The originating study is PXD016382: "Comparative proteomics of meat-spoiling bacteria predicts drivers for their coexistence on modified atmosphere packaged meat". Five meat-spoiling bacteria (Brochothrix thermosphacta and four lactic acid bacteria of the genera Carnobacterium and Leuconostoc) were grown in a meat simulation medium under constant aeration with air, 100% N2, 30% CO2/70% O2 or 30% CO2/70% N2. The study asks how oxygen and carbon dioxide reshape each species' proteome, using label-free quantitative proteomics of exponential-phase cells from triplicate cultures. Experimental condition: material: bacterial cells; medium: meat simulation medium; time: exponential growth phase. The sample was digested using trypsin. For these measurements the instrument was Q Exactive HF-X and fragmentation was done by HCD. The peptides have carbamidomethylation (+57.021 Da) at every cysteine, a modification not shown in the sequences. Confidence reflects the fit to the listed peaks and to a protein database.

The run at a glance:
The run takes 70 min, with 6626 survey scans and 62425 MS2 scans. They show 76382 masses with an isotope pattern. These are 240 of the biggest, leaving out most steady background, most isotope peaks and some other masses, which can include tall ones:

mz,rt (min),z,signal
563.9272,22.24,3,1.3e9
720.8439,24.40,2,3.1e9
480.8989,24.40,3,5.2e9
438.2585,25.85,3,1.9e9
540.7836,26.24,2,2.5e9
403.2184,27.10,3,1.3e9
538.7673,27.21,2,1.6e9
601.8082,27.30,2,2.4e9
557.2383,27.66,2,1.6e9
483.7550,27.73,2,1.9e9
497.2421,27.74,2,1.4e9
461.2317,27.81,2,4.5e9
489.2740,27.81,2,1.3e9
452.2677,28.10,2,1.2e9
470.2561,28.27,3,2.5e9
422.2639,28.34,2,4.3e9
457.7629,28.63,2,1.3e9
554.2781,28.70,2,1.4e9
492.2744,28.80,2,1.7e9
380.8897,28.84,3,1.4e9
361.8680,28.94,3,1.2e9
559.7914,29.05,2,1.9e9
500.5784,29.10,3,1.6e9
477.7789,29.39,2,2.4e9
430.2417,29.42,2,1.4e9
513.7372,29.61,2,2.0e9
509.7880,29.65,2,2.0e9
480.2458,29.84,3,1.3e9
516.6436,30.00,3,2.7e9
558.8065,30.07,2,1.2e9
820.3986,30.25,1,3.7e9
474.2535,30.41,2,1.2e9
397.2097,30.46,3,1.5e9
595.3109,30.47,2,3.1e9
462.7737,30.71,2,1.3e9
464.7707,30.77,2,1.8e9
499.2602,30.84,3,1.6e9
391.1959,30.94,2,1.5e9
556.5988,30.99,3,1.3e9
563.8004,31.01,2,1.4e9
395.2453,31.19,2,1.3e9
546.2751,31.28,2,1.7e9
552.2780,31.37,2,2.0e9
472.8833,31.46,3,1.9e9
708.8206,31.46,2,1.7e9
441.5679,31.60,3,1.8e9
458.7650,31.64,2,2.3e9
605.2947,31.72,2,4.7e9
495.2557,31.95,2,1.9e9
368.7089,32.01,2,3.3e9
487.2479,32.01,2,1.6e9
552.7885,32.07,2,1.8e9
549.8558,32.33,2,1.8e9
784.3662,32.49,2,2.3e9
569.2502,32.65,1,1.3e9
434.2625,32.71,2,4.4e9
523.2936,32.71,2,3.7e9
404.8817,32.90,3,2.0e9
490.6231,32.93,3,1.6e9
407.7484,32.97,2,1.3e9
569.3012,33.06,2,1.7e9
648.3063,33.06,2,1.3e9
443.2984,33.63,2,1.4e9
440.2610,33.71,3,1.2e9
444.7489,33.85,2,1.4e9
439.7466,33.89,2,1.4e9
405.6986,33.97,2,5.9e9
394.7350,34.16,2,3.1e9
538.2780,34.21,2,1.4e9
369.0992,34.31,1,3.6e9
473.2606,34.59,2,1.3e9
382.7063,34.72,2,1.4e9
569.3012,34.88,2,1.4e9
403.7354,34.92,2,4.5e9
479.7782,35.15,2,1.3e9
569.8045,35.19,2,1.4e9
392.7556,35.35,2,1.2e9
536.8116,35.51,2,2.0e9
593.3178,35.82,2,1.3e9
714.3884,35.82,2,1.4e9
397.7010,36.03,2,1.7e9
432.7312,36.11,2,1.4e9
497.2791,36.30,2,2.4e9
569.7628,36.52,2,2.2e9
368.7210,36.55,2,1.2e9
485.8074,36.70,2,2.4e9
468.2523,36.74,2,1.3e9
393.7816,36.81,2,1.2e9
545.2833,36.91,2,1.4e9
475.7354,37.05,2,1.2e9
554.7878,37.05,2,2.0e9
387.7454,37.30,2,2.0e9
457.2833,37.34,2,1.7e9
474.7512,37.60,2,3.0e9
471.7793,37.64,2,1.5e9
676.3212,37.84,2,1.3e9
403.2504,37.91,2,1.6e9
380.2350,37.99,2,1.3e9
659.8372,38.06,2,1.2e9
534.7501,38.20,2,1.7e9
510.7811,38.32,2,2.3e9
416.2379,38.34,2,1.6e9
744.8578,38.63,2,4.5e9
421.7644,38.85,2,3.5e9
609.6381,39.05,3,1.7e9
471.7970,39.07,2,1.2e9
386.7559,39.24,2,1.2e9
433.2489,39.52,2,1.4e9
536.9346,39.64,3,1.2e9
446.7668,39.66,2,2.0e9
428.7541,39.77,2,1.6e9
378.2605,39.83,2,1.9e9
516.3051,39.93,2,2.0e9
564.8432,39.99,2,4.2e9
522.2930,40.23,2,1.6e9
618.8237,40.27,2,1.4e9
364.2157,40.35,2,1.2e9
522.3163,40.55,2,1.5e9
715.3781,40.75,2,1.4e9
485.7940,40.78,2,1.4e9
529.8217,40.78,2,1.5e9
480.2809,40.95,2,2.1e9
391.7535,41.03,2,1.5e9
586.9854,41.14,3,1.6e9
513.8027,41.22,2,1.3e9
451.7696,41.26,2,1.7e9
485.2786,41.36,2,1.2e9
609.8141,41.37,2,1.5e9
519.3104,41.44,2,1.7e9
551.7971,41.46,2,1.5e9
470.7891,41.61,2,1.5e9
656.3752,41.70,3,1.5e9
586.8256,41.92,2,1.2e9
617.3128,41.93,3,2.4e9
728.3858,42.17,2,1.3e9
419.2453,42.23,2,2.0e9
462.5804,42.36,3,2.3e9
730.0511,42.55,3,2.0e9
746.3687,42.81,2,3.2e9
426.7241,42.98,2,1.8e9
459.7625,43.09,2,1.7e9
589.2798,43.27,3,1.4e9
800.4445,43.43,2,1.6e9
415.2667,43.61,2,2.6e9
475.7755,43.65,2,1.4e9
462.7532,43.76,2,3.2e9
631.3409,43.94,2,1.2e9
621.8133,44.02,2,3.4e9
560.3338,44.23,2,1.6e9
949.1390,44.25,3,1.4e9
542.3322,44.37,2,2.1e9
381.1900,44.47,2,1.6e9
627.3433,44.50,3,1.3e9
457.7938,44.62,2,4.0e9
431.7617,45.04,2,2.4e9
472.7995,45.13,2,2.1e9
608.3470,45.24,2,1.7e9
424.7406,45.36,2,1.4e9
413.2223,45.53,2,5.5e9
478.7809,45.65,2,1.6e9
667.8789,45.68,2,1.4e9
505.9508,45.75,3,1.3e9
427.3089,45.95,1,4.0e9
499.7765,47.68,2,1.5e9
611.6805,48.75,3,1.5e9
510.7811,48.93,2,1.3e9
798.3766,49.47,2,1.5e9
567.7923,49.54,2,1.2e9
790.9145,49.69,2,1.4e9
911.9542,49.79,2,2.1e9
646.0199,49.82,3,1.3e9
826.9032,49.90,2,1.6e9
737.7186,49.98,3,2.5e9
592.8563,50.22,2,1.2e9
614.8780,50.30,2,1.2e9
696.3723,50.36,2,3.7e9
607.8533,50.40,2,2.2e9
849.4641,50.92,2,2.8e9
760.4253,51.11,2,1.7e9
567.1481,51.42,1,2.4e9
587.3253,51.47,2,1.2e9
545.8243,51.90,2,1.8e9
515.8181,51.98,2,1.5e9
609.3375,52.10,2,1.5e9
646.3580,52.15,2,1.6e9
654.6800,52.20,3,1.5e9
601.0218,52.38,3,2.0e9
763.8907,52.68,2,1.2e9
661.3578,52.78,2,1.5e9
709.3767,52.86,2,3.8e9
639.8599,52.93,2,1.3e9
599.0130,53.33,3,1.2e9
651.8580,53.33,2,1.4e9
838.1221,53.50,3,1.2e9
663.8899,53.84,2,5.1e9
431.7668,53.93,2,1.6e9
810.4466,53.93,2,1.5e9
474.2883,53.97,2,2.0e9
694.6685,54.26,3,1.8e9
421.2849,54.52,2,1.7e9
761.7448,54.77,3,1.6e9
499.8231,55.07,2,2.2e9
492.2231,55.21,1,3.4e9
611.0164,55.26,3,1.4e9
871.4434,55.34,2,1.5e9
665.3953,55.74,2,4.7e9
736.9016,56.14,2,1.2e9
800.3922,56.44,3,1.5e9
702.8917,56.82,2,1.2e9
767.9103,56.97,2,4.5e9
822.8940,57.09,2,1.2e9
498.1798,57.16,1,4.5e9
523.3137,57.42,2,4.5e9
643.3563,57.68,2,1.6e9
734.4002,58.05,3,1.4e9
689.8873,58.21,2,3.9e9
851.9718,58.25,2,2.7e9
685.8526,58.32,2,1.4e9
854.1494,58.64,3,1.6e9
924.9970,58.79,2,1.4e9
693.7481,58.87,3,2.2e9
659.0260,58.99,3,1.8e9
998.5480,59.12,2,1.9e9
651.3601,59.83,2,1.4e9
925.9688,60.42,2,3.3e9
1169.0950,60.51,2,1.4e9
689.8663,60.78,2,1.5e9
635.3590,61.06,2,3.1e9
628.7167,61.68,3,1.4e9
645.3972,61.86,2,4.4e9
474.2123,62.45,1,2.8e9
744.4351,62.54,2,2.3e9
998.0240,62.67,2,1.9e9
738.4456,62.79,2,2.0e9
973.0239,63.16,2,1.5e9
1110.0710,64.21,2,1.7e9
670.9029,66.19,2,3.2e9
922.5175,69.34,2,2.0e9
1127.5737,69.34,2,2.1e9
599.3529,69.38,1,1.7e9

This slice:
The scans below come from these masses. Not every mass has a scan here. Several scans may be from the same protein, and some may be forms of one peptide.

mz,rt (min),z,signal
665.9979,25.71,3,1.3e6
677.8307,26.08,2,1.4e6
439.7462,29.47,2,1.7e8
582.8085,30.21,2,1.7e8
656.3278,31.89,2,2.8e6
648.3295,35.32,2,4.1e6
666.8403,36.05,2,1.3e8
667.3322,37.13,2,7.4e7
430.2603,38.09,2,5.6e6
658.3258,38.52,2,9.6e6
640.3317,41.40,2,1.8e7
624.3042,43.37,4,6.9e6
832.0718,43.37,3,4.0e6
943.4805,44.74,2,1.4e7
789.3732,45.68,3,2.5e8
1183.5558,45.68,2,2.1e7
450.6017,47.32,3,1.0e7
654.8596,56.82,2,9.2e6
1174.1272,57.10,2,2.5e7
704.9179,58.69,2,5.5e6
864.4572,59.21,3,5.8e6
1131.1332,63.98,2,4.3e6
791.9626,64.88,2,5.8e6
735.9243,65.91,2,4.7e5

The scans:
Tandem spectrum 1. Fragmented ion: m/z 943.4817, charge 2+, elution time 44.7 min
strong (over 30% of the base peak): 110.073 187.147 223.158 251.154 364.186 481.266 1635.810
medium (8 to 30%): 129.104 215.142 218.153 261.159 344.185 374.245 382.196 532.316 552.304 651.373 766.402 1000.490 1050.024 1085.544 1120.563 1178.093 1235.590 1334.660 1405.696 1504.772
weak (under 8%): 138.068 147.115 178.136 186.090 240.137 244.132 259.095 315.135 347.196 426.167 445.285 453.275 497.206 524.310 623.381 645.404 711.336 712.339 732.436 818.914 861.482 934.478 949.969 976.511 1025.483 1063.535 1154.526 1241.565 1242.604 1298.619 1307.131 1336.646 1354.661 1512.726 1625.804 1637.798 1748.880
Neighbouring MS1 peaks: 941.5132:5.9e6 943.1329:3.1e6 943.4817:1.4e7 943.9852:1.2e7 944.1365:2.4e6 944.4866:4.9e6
Peaks accounted for: imm H = 110.073, y1-H2O = 129.104, y1 = 147.115, a2 = 223.158, y2-NH3 = 244.132, b2 = 251.154, y2 = 261.159, precursor-H2O 2+ = 934.478, b15 = 1625.804, y15 = 1635.810, y16 = 1748.880
Top hit: HIAAQTVDGVNEKMMNK [35%]; another sequence or form [65%]

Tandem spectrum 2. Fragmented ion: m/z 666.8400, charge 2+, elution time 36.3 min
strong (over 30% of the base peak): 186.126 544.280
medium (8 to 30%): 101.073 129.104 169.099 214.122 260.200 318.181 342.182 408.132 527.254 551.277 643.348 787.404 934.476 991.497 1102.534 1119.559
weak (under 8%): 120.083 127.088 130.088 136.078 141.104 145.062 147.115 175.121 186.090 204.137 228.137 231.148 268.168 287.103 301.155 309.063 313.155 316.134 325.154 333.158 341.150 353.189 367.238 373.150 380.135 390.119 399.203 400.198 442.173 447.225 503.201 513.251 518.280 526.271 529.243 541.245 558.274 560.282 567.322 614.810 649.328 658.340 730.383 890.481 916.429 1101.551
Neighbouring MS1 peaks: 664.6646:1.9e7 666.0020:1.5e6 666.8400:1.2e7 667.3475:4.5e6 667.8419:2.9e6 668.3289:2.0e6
Peaks accounted for: imm Q = 101.073, imm F = 120.083, y1-H2O = 129.104, y1-NH3 = 130.088, int(GS) = 145.062, y1 = 147.115, int(QG) = 186.090, a2 = 186.126, y2 = 204.137, b2 = 214.122, int(VQ) = 228.137, y3-NH3 = 301.155, y3 = 318.181, b3-NH3 = 325.154, int(QGF) = 333.158, int(PEN) = 341.150, b3 = 342.182, b4 = 399.203, y4 = 447.225, y5-H2O = 526.271, y5-NH3 = 527.254, b5-NH3 = 529.243, y5 = 544.280, y11-H2O 2+ = 551.277, y11 2+ = 560.282, y6 = 643.348, y7 = 730.383, y8 = 787.404, y9 = 934.476, y10 = 991.497, y11-H2O = 1101.551, y11-NH3 = 1102.534, y11 = 1119.559
Top hit: NVQGFGSVPENGK [99%]

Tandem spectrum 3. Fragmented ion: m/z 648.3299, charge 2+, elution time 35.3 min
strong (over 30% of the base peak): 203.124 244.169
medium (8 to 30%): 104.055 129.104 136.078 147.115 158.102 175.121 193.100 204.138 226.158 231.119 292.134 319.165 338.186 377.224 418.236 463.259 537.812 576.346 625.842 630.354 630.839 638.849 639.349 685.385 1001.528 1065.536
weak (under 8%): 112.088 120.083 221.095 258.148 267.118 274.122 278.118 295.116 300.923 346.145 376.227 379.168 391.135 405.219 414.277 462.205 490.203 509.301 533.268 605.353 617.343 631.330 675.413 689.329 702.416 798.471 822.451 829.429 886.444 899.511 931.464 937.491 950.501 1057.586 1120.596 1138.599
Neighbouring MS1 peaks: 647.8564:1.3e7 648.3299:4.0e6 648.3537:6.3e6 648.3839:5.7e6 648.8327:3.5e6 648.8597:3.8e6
Peaks accounted for: imm M = 104.055, y1-H2O = 129.104, y1 = 147.115, a2 = 203.124, b2 = 231.119, y2-NH3 = 258.148, b3 = 346.145, y3 = 376.227, int(DQM[Oxidation]) = 391.135, y4 = 463.259, int(VDQM[Oxidation]) = 490.203, y9 2+ = 533.268, y5 = 576.346, y6 = 675.413, y7 = 822.451, y8 = 950.501, y9 = 1065.536
Top hit: MVDQM[Oxidation]VLSTQK [99%]

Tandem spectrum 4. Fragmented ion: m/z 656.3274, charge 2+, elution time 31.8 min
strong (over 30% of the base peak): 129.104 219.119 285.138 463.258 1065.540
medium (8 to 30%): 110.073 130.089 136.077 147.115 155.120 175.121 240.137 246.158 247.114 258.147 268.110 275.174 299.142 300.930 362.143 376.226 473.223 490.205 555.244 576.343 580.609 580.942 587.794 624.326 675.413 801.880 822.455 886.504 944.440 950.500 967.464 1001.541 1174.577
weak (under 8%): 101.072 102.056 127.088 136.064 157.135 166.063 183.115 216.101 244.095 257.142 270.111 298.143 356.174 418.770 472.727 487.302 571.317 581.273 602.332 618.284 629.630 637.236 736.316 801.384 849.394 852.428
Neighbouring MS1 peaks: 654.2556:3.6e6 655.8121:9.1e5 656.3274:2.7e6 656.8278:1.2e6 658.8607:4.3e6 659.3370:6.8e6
Against scan 3, the neutral mass is about 16.00 Da heavier. Shared peaks include scan 3's y1, y3, y4, y5, y6, y7, y8 and y9. Shifted by that mass: that scan's b2 to 247.114, b3 to 362.143.
Peaks accounted for: imm Q = 101.072, y1-H2O = 129.104, y1-NH3 = 130.089, y1 = 147.115, b2-CH4SO = 183.115, int(DQ-CO) = 216.101, a2 = 219.119, int(DQ) = 244.095, b2 = 247.114, y2-NH3 = 258.147, y2 = 275.174, b3-CH4SO = 298.143, b3 = 362.143, y3 = 376.226, y4 = 463.258, b4 = 490.205, y5 = 576.343, precursor-CH4SO 2+ = 624.326, b5 = 637.236, y6 = 675.413, b6 = 736.316, y7 = 822.455, b7 = 849.394, y8 = 950.500, y9-CH4SO = 1001.541, y9 = 1065.540
Top hit: M[Oxidation]VDQM[Oxidation]VLSTQK [99%]

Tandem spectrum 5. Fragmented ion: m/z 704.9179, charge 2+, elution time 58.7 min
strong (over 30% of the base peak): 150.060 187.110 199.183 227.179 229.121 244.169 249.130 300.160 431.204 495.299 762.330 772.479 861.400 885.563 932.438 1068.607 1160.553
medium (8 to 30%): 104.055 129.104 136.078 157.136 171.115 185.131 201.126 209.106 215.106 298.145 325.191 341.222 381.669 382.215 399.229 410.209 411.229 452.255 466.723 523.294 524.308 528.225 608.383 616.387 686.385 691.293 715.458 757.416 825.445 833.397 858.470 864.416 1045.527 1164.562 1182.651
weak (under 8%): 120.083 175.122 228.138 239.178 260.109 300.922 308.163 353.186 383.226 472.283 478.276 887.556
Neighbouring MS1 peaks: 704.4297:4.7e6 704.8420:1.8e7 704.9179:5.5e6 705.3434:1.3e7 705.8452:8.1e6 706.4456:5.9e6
Peaks accounted for: y1-H2O = 129.104, a2 = 199.183, b2 = 227.179, y2 = 244.169, b3 = 341.222, y4 = 472.283, y6 = 686.385, y7 = 757.416, y8 = 858.470, y10 = 1068.607, y11 = 1182.651
Top hit: LINPLTAVDLDPK [99%]
Probably co-isolated: AHGFDYAVALDVM [z=2] - y1 = 150.060, b2 = 209.106, y2 = 249.130, b5 = 528.225, b6 = 691.293, b7 = 762.330, b8 = 861.400, b9 = 932.438, b10 = 1045.527, b11 = 1160.553

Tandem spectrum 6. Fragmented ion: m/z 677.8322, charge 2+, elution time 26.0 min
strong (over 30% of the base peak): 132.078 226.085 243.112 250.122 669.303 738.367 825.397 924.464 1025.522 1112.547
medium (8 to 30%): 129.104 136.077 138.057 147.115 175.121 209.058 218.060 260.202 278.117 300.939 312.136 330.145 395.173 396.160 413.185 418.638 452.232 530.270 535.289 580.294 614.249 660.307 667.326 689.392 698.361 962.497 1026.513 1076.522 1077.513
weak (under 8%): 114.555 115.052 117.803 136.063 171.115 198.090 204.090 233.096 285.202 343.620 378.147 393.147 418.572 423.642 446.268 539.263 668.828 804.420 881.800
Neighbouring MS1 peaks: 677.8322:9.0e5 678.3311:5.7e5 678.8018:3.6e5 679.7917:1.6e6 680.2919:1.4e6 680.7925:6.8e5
Peaks accounted for: imm Y = 136.077, y1 = 175.121, b2-NH3 = 226.085, b2 = 243.112, int(YN-CO) = 250.122, int(YN) = 278.117, b3-H2O = 312.136, b3 = 330.145, b4-H2O = 413.185, y3 = 452.232, b5 = 530.270, y4 = 580.294, y5 = 667.326, precursor-H2O 2+ = 668.828, y6 = 738.367, y7 = 825.397, y8 = 924.464, y9 = 1025.522, y10 = 1112.547
Top hit: NQSTVSASQYNR [99%]

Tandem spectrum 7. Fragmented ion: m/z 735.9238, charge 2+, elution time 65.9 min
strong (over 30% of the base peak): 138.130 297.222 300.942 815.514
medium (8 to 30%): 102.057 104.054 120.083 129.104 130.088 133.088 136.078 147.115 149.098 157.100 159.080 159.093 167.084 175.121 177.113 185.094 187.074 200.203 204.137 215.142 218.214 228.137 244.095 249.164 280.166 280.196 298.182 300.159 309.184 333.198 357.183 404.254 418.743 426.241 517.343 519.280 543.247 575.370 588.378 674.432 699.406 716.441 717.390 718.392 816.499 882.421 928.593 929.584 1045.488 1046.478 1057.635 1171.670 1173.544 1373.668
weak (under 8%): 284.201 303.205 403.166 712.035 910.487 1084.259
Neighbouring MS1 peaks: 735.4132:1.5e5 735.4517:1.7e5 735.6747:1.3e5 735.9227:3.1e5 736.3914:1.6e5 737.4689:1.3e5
Peaks accounted for: -
Top hit: no reliable match

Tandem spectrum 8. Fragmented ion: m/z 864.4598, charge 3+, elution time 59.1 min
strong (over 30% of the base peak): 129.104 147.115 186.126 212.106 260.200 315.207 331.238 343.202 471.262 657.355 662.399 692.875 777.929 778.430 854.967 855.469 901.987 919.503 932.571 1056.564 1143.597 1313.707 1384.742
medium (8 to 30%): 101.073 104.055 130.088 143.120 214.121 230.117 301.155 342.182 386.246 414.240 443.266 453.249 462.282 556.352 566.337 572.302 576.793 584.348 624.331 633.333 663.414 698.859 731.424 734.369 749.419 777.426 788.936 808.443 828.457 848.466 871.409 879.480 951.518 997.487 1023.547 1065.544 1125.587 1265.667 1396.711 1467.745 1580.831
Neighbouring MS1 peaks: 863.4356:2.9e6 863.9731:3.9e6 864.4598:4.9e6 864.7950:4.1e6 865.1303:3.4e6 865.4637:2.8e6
Peaks accounted for: imm Q = 101.073, a2 = 186.126, b2 = 214.121, b3 = 342.182, y13 2+ = 731.424, y14 2+ = 788.936, y16 2+ = 901.987, y8 = 932.571, y17 2+ = 951.518, b10-H2O = 997.487, y19 2+ = 1023.547, y21 2+ = 1125.587
Top hit: NVQGFGSVPEN[Deamidated]GKTGWPTIYGLIR [90%]

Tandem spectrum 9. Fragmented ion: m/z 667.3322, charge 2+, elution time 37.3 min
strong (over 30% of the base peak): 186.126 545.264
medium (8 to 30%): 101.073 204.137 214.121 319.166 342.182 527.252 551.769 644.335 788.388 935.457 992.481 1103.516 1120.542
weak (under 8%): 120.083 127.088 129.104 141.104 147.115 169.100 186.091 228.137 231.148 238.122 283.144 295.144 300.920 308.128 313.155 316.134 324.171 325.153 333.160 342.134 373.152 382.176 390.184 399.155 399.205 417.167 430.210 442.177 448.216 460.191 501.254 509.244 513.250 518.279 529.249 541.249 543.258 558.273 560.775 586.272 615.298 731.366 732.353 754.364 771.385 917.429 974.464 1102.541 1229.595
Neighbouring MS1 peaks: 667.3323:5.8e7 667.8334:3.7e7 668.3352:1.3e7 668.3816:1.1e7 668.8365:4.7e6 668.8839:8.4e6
Relative to scan 2, the neutral mass is about 0.98 Da heavier. Recurring here: that scan's b2, b3, b4, y1 and y2. Moved by the same mass: that scan's y3 to 319.166, y5 to 545.264, y6 to 644.335, y7 to 731.366, y8 to 788.388.
Peaks accounted for: imm Q = 101.073, imm F = 120.083, y1-H2O = 129.104, y1 = 147.115, int(QG) = 186.091, a2 = 186.126, y2 = 204.137, b2 = 214.121, int(VQ) = 228.137, y3 = 319.166, b3-H2O = 324.171, b3-NH3 = 325.153, int(QGF) = 333.160, int(PEN[Deamidated]) = 342.134, b3 = 342.182, b4-NH3 = 382.176, int(QGFG) = 390.184, int(PEN[Deamidated]G) = 399.155, b4 = 399.205, y5-H2O = 527.252, b5-NH3 = 529.249, y5 = 545.264, y11-H2O 2+ = 551.769, y11 2+ = 560.775, b6-NH3 = 586.272, y6 = 644.335, y7 = 731.366, b8-H2O = 771.385, y8 = 788.388, y9 = 935.457, y10-H2O = 974.464, y10 = 992.481, y11-H2O = 1102.541, y11-NH3 = 1103.516, y11 = 1120.542
Top hit: NVQGFGSVPEN[Deamidated]GK [99%]

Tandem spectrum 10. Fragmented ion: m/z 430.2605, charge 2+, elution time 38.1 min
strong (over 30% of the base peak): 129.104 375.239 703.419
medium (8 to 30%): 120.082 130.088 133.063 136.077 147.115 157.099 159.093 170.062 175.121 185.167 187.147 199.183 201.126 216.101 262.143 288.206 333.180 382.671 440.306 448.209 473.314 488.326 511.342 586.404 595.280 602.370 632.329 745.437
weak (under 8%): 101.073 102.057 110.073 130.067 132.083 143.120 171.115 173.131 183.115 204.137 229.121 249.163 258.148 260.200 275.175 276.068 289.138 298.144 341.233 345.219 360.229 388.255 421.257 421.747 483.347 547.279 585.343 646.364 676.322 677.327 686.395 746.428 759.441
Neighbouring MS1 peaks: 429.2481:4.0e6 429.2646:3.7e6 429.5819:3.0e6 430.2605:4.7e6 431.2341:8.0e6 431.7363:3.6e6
Peaks accounted for: a2 = 129.104, b2 = 157.099, y1 = 175.121, b3 = 258.148, y2 = 288.206, y3 = 375.239, precursor-H2O 2+ = 421.257, precursor-NH3 2+ = 421.747, y4 = 488.326, y5-NH3 = 585.343, y5 = 602.370, y6-NH3 = 686.395, y6 = 703.419
Top hit: GVTNISIR [50%]; GVTNLSLR [50%]
I/L variants: identical fragment masses.

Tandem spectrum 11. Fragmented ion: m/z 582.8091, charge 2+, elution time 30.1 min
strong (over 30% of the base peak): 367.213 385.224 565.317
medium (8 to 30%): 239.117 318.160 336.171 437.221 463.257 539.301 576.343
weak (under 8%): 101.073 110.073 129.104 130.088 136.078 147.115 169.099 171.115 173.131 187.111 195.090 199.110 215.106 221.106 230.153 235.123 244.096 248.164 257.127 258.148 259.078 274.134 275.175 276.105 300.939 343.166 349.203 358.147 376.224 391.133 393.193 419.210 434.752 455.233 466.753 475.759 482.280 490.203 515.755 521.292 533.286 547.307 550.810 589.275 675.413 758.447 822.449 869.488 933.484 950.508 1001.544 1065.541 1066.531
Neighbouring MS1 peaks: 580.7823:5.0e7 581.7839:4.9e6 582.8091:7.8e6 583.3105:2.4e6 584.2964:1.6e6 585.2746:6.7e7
Compared with scan 3, this peptide measures about 131.04 Da lighter. Recurring here: that scan's y1, y3, y4, y5, y6, y7, y8 and y9. Moved by the same mass: that scan's b3 to 215.106 (b2 here).
Peaks accounted for: imm Q = 101.073, y1-H2O = 129.104, y1-NH3 = 130.088, y1 = 147.115, a2 = 187.111, b2 = 215.106, y2-NH3 = 258.148, y2 = 275.175, b3 = 343.166, y3 = 376.224, y4 = 463.257, y8-H2O 2+ = 466.753, y8 2+ = 475.759, b4 = 490.203, precursor-CH4SO 2+ = 550.810, y5 = 576.343, b5 = 589.275, y6 = 675.413, y7-CH4SO = 758.447, y7 = 822.449, y8-NH3 = 933.484, y8 = 950.508, y9-CH4SO = 1001.544, y9 = 1065.541
Top hit: VDQM[Oxidation]VLSTQK [99%]

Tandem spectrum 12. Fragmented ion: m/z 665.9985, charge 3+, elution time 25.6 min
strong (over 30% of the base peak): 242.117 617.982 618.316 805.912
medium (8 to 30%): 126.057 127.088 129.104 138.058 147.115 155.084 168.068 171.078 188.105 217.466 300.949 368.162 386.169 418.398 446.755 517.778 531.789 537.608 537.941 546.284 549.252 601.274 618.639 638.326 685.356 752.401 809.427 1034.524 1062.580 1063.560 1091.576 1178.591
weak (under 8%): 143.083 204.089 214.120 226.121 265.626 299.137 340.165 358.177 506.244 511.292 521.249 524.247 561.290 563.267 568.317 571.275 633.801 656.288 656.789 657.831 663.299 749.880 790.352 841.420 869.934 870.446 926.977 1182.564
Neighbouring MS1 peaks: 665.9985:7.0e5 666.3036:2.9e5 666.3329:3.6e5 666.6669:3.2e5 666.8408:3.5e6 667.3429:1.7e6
Peaks accounted for: -
Top hit: unidentified

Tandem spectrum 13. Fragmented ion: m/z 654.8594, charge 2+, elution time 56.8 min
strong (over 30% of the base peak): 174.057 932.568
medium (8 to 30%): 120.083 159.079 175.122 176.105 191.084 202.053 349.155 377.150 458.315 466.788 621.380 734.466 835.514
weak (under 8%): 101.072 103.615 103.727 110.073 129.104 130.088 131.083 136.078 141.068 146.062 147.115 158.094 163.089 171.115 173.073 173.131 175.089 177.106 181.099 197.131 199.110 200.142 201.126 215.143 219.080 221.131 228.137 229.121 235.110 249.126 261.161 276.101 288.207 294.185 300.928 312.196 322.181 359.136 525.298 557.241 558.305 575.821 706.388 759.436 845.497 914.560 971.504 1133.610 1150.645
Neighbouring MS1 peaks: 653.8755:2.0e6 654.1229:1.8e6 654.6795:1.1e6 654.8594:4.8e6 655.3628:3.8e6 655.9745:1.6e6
Peaks accounted for: a2 = 131.083, imm Y = 136.078, b2-H2O = 141.068, y1-NH3 = 158.094, b2 = 159.079, int(GL) = 171.115, y1 = 175.122, int(PT-H2O) = 181.099, int(TI-H2O) = 197.131, int(PT) = 199.110, int(TI) = 215.143, int(GW[Dioxidation]) = 276.101, y2 = 288.207, int(PTI-H2O) = 294.185, int(PTI) = 312.196, a3 = 349.155, b3-H2O = 359.136, b3 = 377.150, y4 = 458.315, y8 2+ = 466.788, b5-H2O = 557.241, y9 2+ = 575.821, y5 = 621.380, y6 = 734.466, y7 = 835.514, y8-H2O = 914.560, y8 = 932.568, y9-NH3 = 1133.610, y9 = 1150.645
Top hit: TGW[Dioxidation]PTIYGLIR [90%]

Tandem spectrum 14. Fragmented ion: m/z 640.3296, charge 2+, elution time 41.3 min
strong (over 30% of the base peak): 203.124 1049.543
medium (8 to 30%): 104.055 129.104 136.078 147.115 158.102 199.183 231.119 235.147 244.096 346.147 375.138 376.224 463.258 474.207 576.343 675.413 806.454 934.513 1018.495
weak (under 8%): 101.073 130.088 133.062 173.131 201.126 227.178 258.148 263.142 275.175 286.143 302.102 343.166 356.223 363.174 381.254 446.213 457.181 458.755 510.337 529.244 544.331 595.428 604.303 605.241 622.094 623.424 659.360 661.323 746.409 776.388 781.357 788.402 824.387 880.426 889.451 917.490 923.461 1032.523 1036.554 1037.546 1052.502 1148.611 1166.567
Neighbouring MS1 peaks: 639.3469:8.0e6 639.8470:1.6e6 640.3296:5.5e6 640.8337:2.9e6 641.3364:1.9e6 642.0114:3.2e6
Against scan 3, this peptide measures about 16.00 Da lighter. Shared peaks include that scan's b2, b3, y1, y3, y4, y5 and y6. Shifted by that mass: scan 3's y7 to 806.454, y8 to 934.513, y9 to 1049.543.
Peaks accounted for: imm Q = 101.073, imm M = 104.055, y1-H2O = 129.104, y1-NH3 = 130.088, y1 = 147.115, int(LS-CO) = 173.131, int(LS) = 201.126, a2 = 203.124, b2 = 231.119, int(DQ) = 244.096, y2-NH3 = 258.148, y2 = 275.175, int(VDQ) = 343.166, b3 = 346.147, int(DQM) = 375.138, y3 = 376.224, a4 = 446.213, b4-NH3 = 457.181, y8-H2O 2+ = 458.755, y4 = 463.258, b4 = 474.207, y5 = 576.343, y6 = 675.413, y7 = 806.454, y8-NH3 = 917.490, y8 = 934.513, y9-NH3 = 1032.523, y9 = 1049.543, y10 = 1148.611
Top hit: MVDQMVLSTQK [99%]
Probably co-isolated: IIEVYGPESSGK [z=2] - b2 = 227.178, b3 = 356.223, y6 = 604.303, y7 = 661.323, y8 = 824.387, y9 = 923.461, y10 = 1052.502

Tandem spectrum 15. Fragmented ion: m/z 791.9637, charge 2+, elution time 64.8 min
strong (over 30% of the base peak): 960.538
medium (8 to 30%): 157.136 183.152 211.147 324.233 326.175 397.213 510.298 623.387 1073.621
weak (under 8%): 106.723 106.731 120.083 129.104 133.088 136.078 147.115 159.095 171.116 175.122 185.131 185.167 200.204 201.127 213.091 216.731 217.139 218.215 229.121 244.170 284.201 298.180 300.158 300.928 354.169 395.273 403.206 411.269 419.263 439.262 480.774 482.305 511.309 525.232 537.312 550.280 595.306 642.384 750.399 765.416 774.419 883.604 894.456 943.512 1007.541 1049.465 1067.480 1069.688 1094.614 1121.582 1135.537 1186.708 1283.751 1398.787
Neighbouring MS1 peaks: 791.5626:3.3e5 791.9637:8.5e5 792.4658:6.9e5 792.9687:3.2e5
Peaks accounted for: imm F = 120.083, a2 = 157.136, y1 = 175.122, int(PI-CO) = 183.152, b2 = 185.131, int(LS) = 201.127, int(PI) = 211.147, int(DP) = 213.091, int(ID) = 229.121, int(PLS) = 298.180, b3 = 300.158, int(PII) = 324.233, int(IDP) = 326.175, b4 = 397.213, y3 = 403.206, int(IDPI) = 439.262, y8 2+ = 480.774, a5 = 482.305, b5 = 510.298, y9 2+ = 537.312, y4 = 550.280, b6 = 623.387, y11 2+ = 642.384, y6 = 750.399, y8-NH3 = 943.512, y8 = 960.538, y9 = 1073.621, y10 = 1186.708, y11 = 1283.751, y12 = 1398.787
Top hit: AIDPIIPLSLFNNR [99%]

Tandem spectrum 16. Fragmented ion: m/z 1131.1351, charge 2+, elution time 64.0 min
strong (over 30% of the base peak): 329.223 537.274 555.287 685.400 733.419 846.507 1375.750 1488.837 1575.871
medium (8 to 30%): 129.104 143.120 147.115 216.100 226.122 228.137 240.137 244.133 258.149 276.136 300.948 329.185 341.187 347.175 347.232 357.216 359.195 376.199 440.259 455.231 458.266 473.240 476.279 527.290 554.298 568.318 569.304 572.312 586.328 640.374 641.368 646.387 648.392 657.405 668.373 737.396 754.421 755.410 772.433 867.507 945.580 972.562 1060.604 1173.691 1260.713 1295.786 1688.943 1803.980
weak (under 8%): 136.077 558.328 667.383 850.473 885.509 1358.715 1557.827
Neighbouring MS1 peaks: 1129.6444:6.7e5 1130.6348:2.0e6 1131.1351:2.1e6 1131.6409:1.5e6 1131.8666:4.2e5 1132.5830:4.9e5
Peaks accounted for: -
Top hit: unknown

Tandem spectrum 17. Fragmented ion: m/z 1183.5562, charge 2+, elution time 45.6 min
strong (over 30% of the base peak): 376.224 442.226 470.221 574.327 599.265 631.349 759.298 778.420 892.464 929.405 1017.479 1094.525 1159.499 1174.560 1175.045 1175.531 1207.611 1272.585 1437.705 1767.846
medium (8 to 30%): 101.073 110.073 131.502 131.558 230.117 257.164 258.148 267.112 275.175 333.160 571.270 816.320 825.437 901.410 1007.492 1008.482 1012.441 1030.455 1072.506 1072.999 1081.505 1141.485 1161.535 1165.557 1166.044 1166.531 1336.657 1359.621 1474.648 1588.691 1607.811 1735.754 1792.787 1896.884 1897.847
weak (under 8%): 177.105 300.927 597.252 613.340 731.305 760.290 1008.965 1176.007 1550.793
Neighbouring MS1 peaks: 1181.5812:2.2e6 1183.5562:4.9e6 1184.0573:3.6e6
Peaks accounted for: imm Q = 101.073, imm H = 110.073, a2 = 177.105, int(TQ) = 230.117, y2-H2O = 257.164, y2-NH3 = 258.148, int(HE) = 267.112, y2 = 275.175, b3 = 333.160, y3 = 376.224, a4 = 442.226, b4 = 470.221, a5 = 571.270, y5 = 574.327, b5 = 599.265, y6-H2O = 613.340, y6 = 631.349, a6 = 731.305, b6 = 759.298, y7 = 778.420, b7 = 816.320, y8 = 892.464, a8 = 901.410, b8 = 929.405, y9 = 1007.492, y18-H2O 2+ = 1008.482, y18-NH3 2+ = 1008.965, b9-H2O = 1012.441, y18 2+ = 1017.479, b9 = 1030.455, y19-H2O 2+ = 1072.506, y19-NH3 2+ = 1072.999, y19 2+ = 1081.505, y10 = 1094.525, b10-H2O = 1141.485, b10 = 1159.499, precursor-H2O 2+ = 1174.560, precursor-NH3 2+ = 1175.045, y11 = 1207.611, b11 = 1272.585, y12 = 1336.657, b12 = 1359.621, y13 = 1437.705, b13 = 1474.648, y14 = 1550.793, b14 = 1588.691, y15 = 1607.811, b15 = 1735.754, y16 = 1767.846, b16 = 1792.787, y17 = 1896.884
Top hit: GFQHECGITELSDNFGPTTQK [99%]

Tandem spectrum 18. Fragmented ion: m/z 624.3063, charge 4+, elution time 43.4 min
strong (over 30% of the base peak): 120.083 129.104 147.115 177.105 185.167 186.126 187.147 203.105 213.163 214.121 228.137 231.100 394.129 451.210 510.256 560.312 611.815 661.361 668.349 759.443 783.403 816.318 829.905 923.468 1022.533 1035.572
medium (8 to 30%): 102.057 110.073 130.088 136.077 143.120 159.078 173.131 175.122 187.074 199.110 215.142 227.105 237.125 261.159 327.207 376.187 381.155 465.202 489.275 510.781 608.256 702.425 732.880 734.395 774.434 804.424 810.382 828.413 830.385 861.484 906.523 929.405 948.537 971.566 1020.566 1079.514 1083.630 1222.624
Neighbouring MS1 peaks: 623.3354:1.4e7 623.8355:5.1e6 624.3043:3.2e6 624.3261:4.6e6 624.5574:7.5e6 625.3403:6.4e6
Against scan 17, the neutral mass is about 128.10 Da heavier. Recurring here: scan 17's b7 and b8. Shifted by that mass: that scan's y5 to 702.425 (y6 here), y6 to 759.443 (y7 here), y7 to 906.523 (y8 here), y8 to 1020.566 (y9 here), y10 to 1222.624 (y11 here).
Peaks accounted for: imm E = 102.057, imm H = 110.073, imm F = 120.083, y1-H2O = 129.104, y1-NH3 = 130.088, y1 = 147.115, a2 = 177.105, b8 2+ = 465.202, y9 2+ = 510.781, y11 2+ = 611.815, y12 2+ = 668.349, y6 = 702.425, y13 2+ = 732.880, y7 = 759.443, y14 2+ = 783.403, b7 = 816.318, y8 = 906.523, b8 = 929.405, y9 = 1020.566, y11 = 1222.624
Top hit: GFQHECGITELSDNFGPTTQKK [90%]

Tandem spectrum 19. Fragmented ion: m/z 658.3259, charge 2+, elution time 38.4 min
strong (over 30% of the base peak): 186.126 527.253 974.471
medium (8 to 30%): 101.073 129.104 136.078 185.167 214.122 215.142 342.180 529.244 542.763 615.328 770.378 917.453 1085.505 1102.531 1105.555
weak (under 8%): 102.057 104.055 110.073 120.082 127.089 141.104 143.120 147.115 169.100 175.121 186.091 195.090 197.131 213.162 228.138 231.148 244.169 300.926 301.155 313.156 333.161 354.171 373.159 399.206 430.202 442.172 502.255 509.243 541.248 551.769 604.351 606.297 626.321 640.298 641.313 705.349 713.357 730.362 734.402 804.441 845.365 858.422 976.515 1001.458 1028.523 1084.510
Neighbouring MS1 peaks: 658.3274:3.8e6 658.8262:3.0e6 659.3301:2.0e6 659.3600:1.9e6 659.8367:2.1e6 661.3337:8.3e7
Against scan 2, the neutral mass is about 17.03 Da lighter. Recurring here: scan 2's b2, b3, b4 and y1. Moved by the same mass: scan 2's y3 to 301.155, y4 to 430.202, y5 to 527.253, y6 to 626.321, y7 to 713.357.
Peaks accounted for: imm Q = 101.073, imm E = 102.057, imm F = 120.082, y1-H2O = 129.104, y1 = 147.115, int(QG) = 186.091, a2 = 186.126, int(VP) = 197.131, b2 = 214.122, int(VQ) = 228.138, y3 = 301.155, int(QGF) = 333.161, b3 = 342.180, b4 = 399.206, y4 = 430.202, y5-H2O = 509.243, y5 = 527.253, b5-NH3 = 529.244, y11-H2O 2+ = 542.763, y11 2+ = 551.769, y6 = 626.321, y7 = 713.357, y8 = 770.378, y9 = 917.453, y10 = 974.471, y11-NH3 = 1085.505, y11 = 1102.531
Top hit: NVQGFGSVPEN[Ammonia-loss]GK [70%]; another sequence or form [30%]

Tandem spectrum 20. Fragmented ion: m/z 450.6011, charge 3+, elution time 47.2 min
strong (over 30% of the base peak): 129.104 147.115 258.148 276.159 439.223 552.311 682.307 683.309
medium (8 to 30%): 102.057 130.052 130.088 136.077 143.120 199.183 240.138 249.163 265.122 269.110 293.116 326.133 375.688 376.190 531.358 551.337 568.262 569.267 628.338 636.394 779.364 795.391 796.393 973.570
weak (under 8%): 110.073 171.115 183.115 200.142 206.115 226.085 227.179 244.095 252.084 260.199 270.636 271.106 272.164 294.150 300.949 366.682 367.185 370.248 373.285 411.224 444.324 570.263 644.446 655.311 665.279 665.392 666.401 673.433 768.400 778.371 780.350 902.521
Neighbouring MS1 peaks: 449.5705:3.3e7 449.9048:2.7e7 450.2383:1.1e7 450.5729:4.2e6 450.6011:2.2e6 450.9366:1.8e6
Peaks accounted for: -
Top hit: unassigned

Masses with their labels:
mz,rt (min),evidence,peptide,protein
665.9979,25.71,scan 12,unknown,-
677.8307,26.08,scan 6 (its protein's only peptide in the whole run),NQSTVSASQYNR,HI_0552 family protein (A0AAW9JXC3) (rests on one peptide)
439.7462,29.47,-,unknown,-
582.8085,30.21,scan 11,VDQM[Oxidation]VLSTQK,Uncharacterized protein (A0A1Z5AWX6)
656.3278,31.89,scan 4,M[Oxidation]VDQM[Oxidation]VLSTQK,Uncharacterized protein (A0A1Z5AWX6)
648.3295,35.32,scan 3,MVDQM[Oxidation]VLSTQK,Uncharacterized protein (A0A1Z5AWX6)
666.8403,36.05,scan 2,NVQGFGSVPENGK,Uncharacterized protein (A0A1Z5AWX6)
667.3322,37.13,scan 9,NVQGFGSVPEN[Deamidated]GK,Uncharacterized protein (A0A1Z5AWX6)
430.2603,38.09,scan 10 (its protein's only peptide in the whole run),GVTNISIR (I or L uncertain),YitT family protein (A0AAW9K7T4) (rests on one peptide)
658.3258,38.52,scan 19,NVQGFGSVPEN[Ammonia-loss]GK (uncertain),"Uncharacterized protein (A0A1Z5AWX6), if the peptide is right"
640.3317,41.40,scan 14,MVDQMVLSTQK,Uncharacterized protein (A0A1Z5AWX6)
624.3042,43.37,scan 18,GFQHECGITELSDNFGPTTQKK,Uncharacterized protein (A0A1Z5AWX6)
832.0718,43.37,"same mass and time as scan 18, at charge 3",GFQHECGITELSDNFGPTTQKK,Uncharacterized protein (A0A1Z5AWX6)
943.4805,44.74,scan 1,HIAAQTVDGVNEKMMNK (only a guess),"MDR family MFS transporter (A0AAW9K8A8), if the peptide is right"
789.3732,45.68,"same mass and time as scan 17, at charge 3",GFQHECGITELSDNFGPTTQK,Uncharacterized protein (A0A1Z5AWX6)
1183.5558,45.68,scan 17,GFQHECGITELSDNFGPTTQK,Uncharacterized protein (A0A1Z5AWX6)
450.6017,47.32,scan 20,unknown,-
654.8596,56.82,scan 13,TGW[Dioxidation]PTIYGLIR,Uncharacterized protein (A0A1Z5AWX6)
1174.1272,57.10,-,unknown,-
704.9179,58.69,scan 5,LINPLTAVDLDPK,MDR family MFS transporter (A0AAW9K8A8)
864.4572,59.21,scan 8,NVQGFGSVPEN[Deamidated]GKTGWPTIYGLIR,Uncharacterized protein (A0A1Z5AWX6)
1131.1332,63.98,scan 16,unknown,-
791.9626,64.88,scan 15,AIDPIIPLSLFNNR,MDR family MFS transporter (A0AAW9K8A8)
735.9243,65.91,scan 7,unknown,-

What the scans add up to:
- Scans 2, 3, 4, 8, 9, 11, 13, 14, 17 and 18: 7 peptides of Uncharacterized protein (BN424_mp0033, A0A1Z5AWX6). These scans cover residues 1-11 and 19-64 of its 71 residues. Scan 19 may belong here too.
- Scans 5 and 15: 2 peptides of MDR family MFS transporter (RAK27_15305, A0AAW9K8A8). These scans cover residues 250-263 and 439-451 of its 494 residues. Scan 1 may belong here too.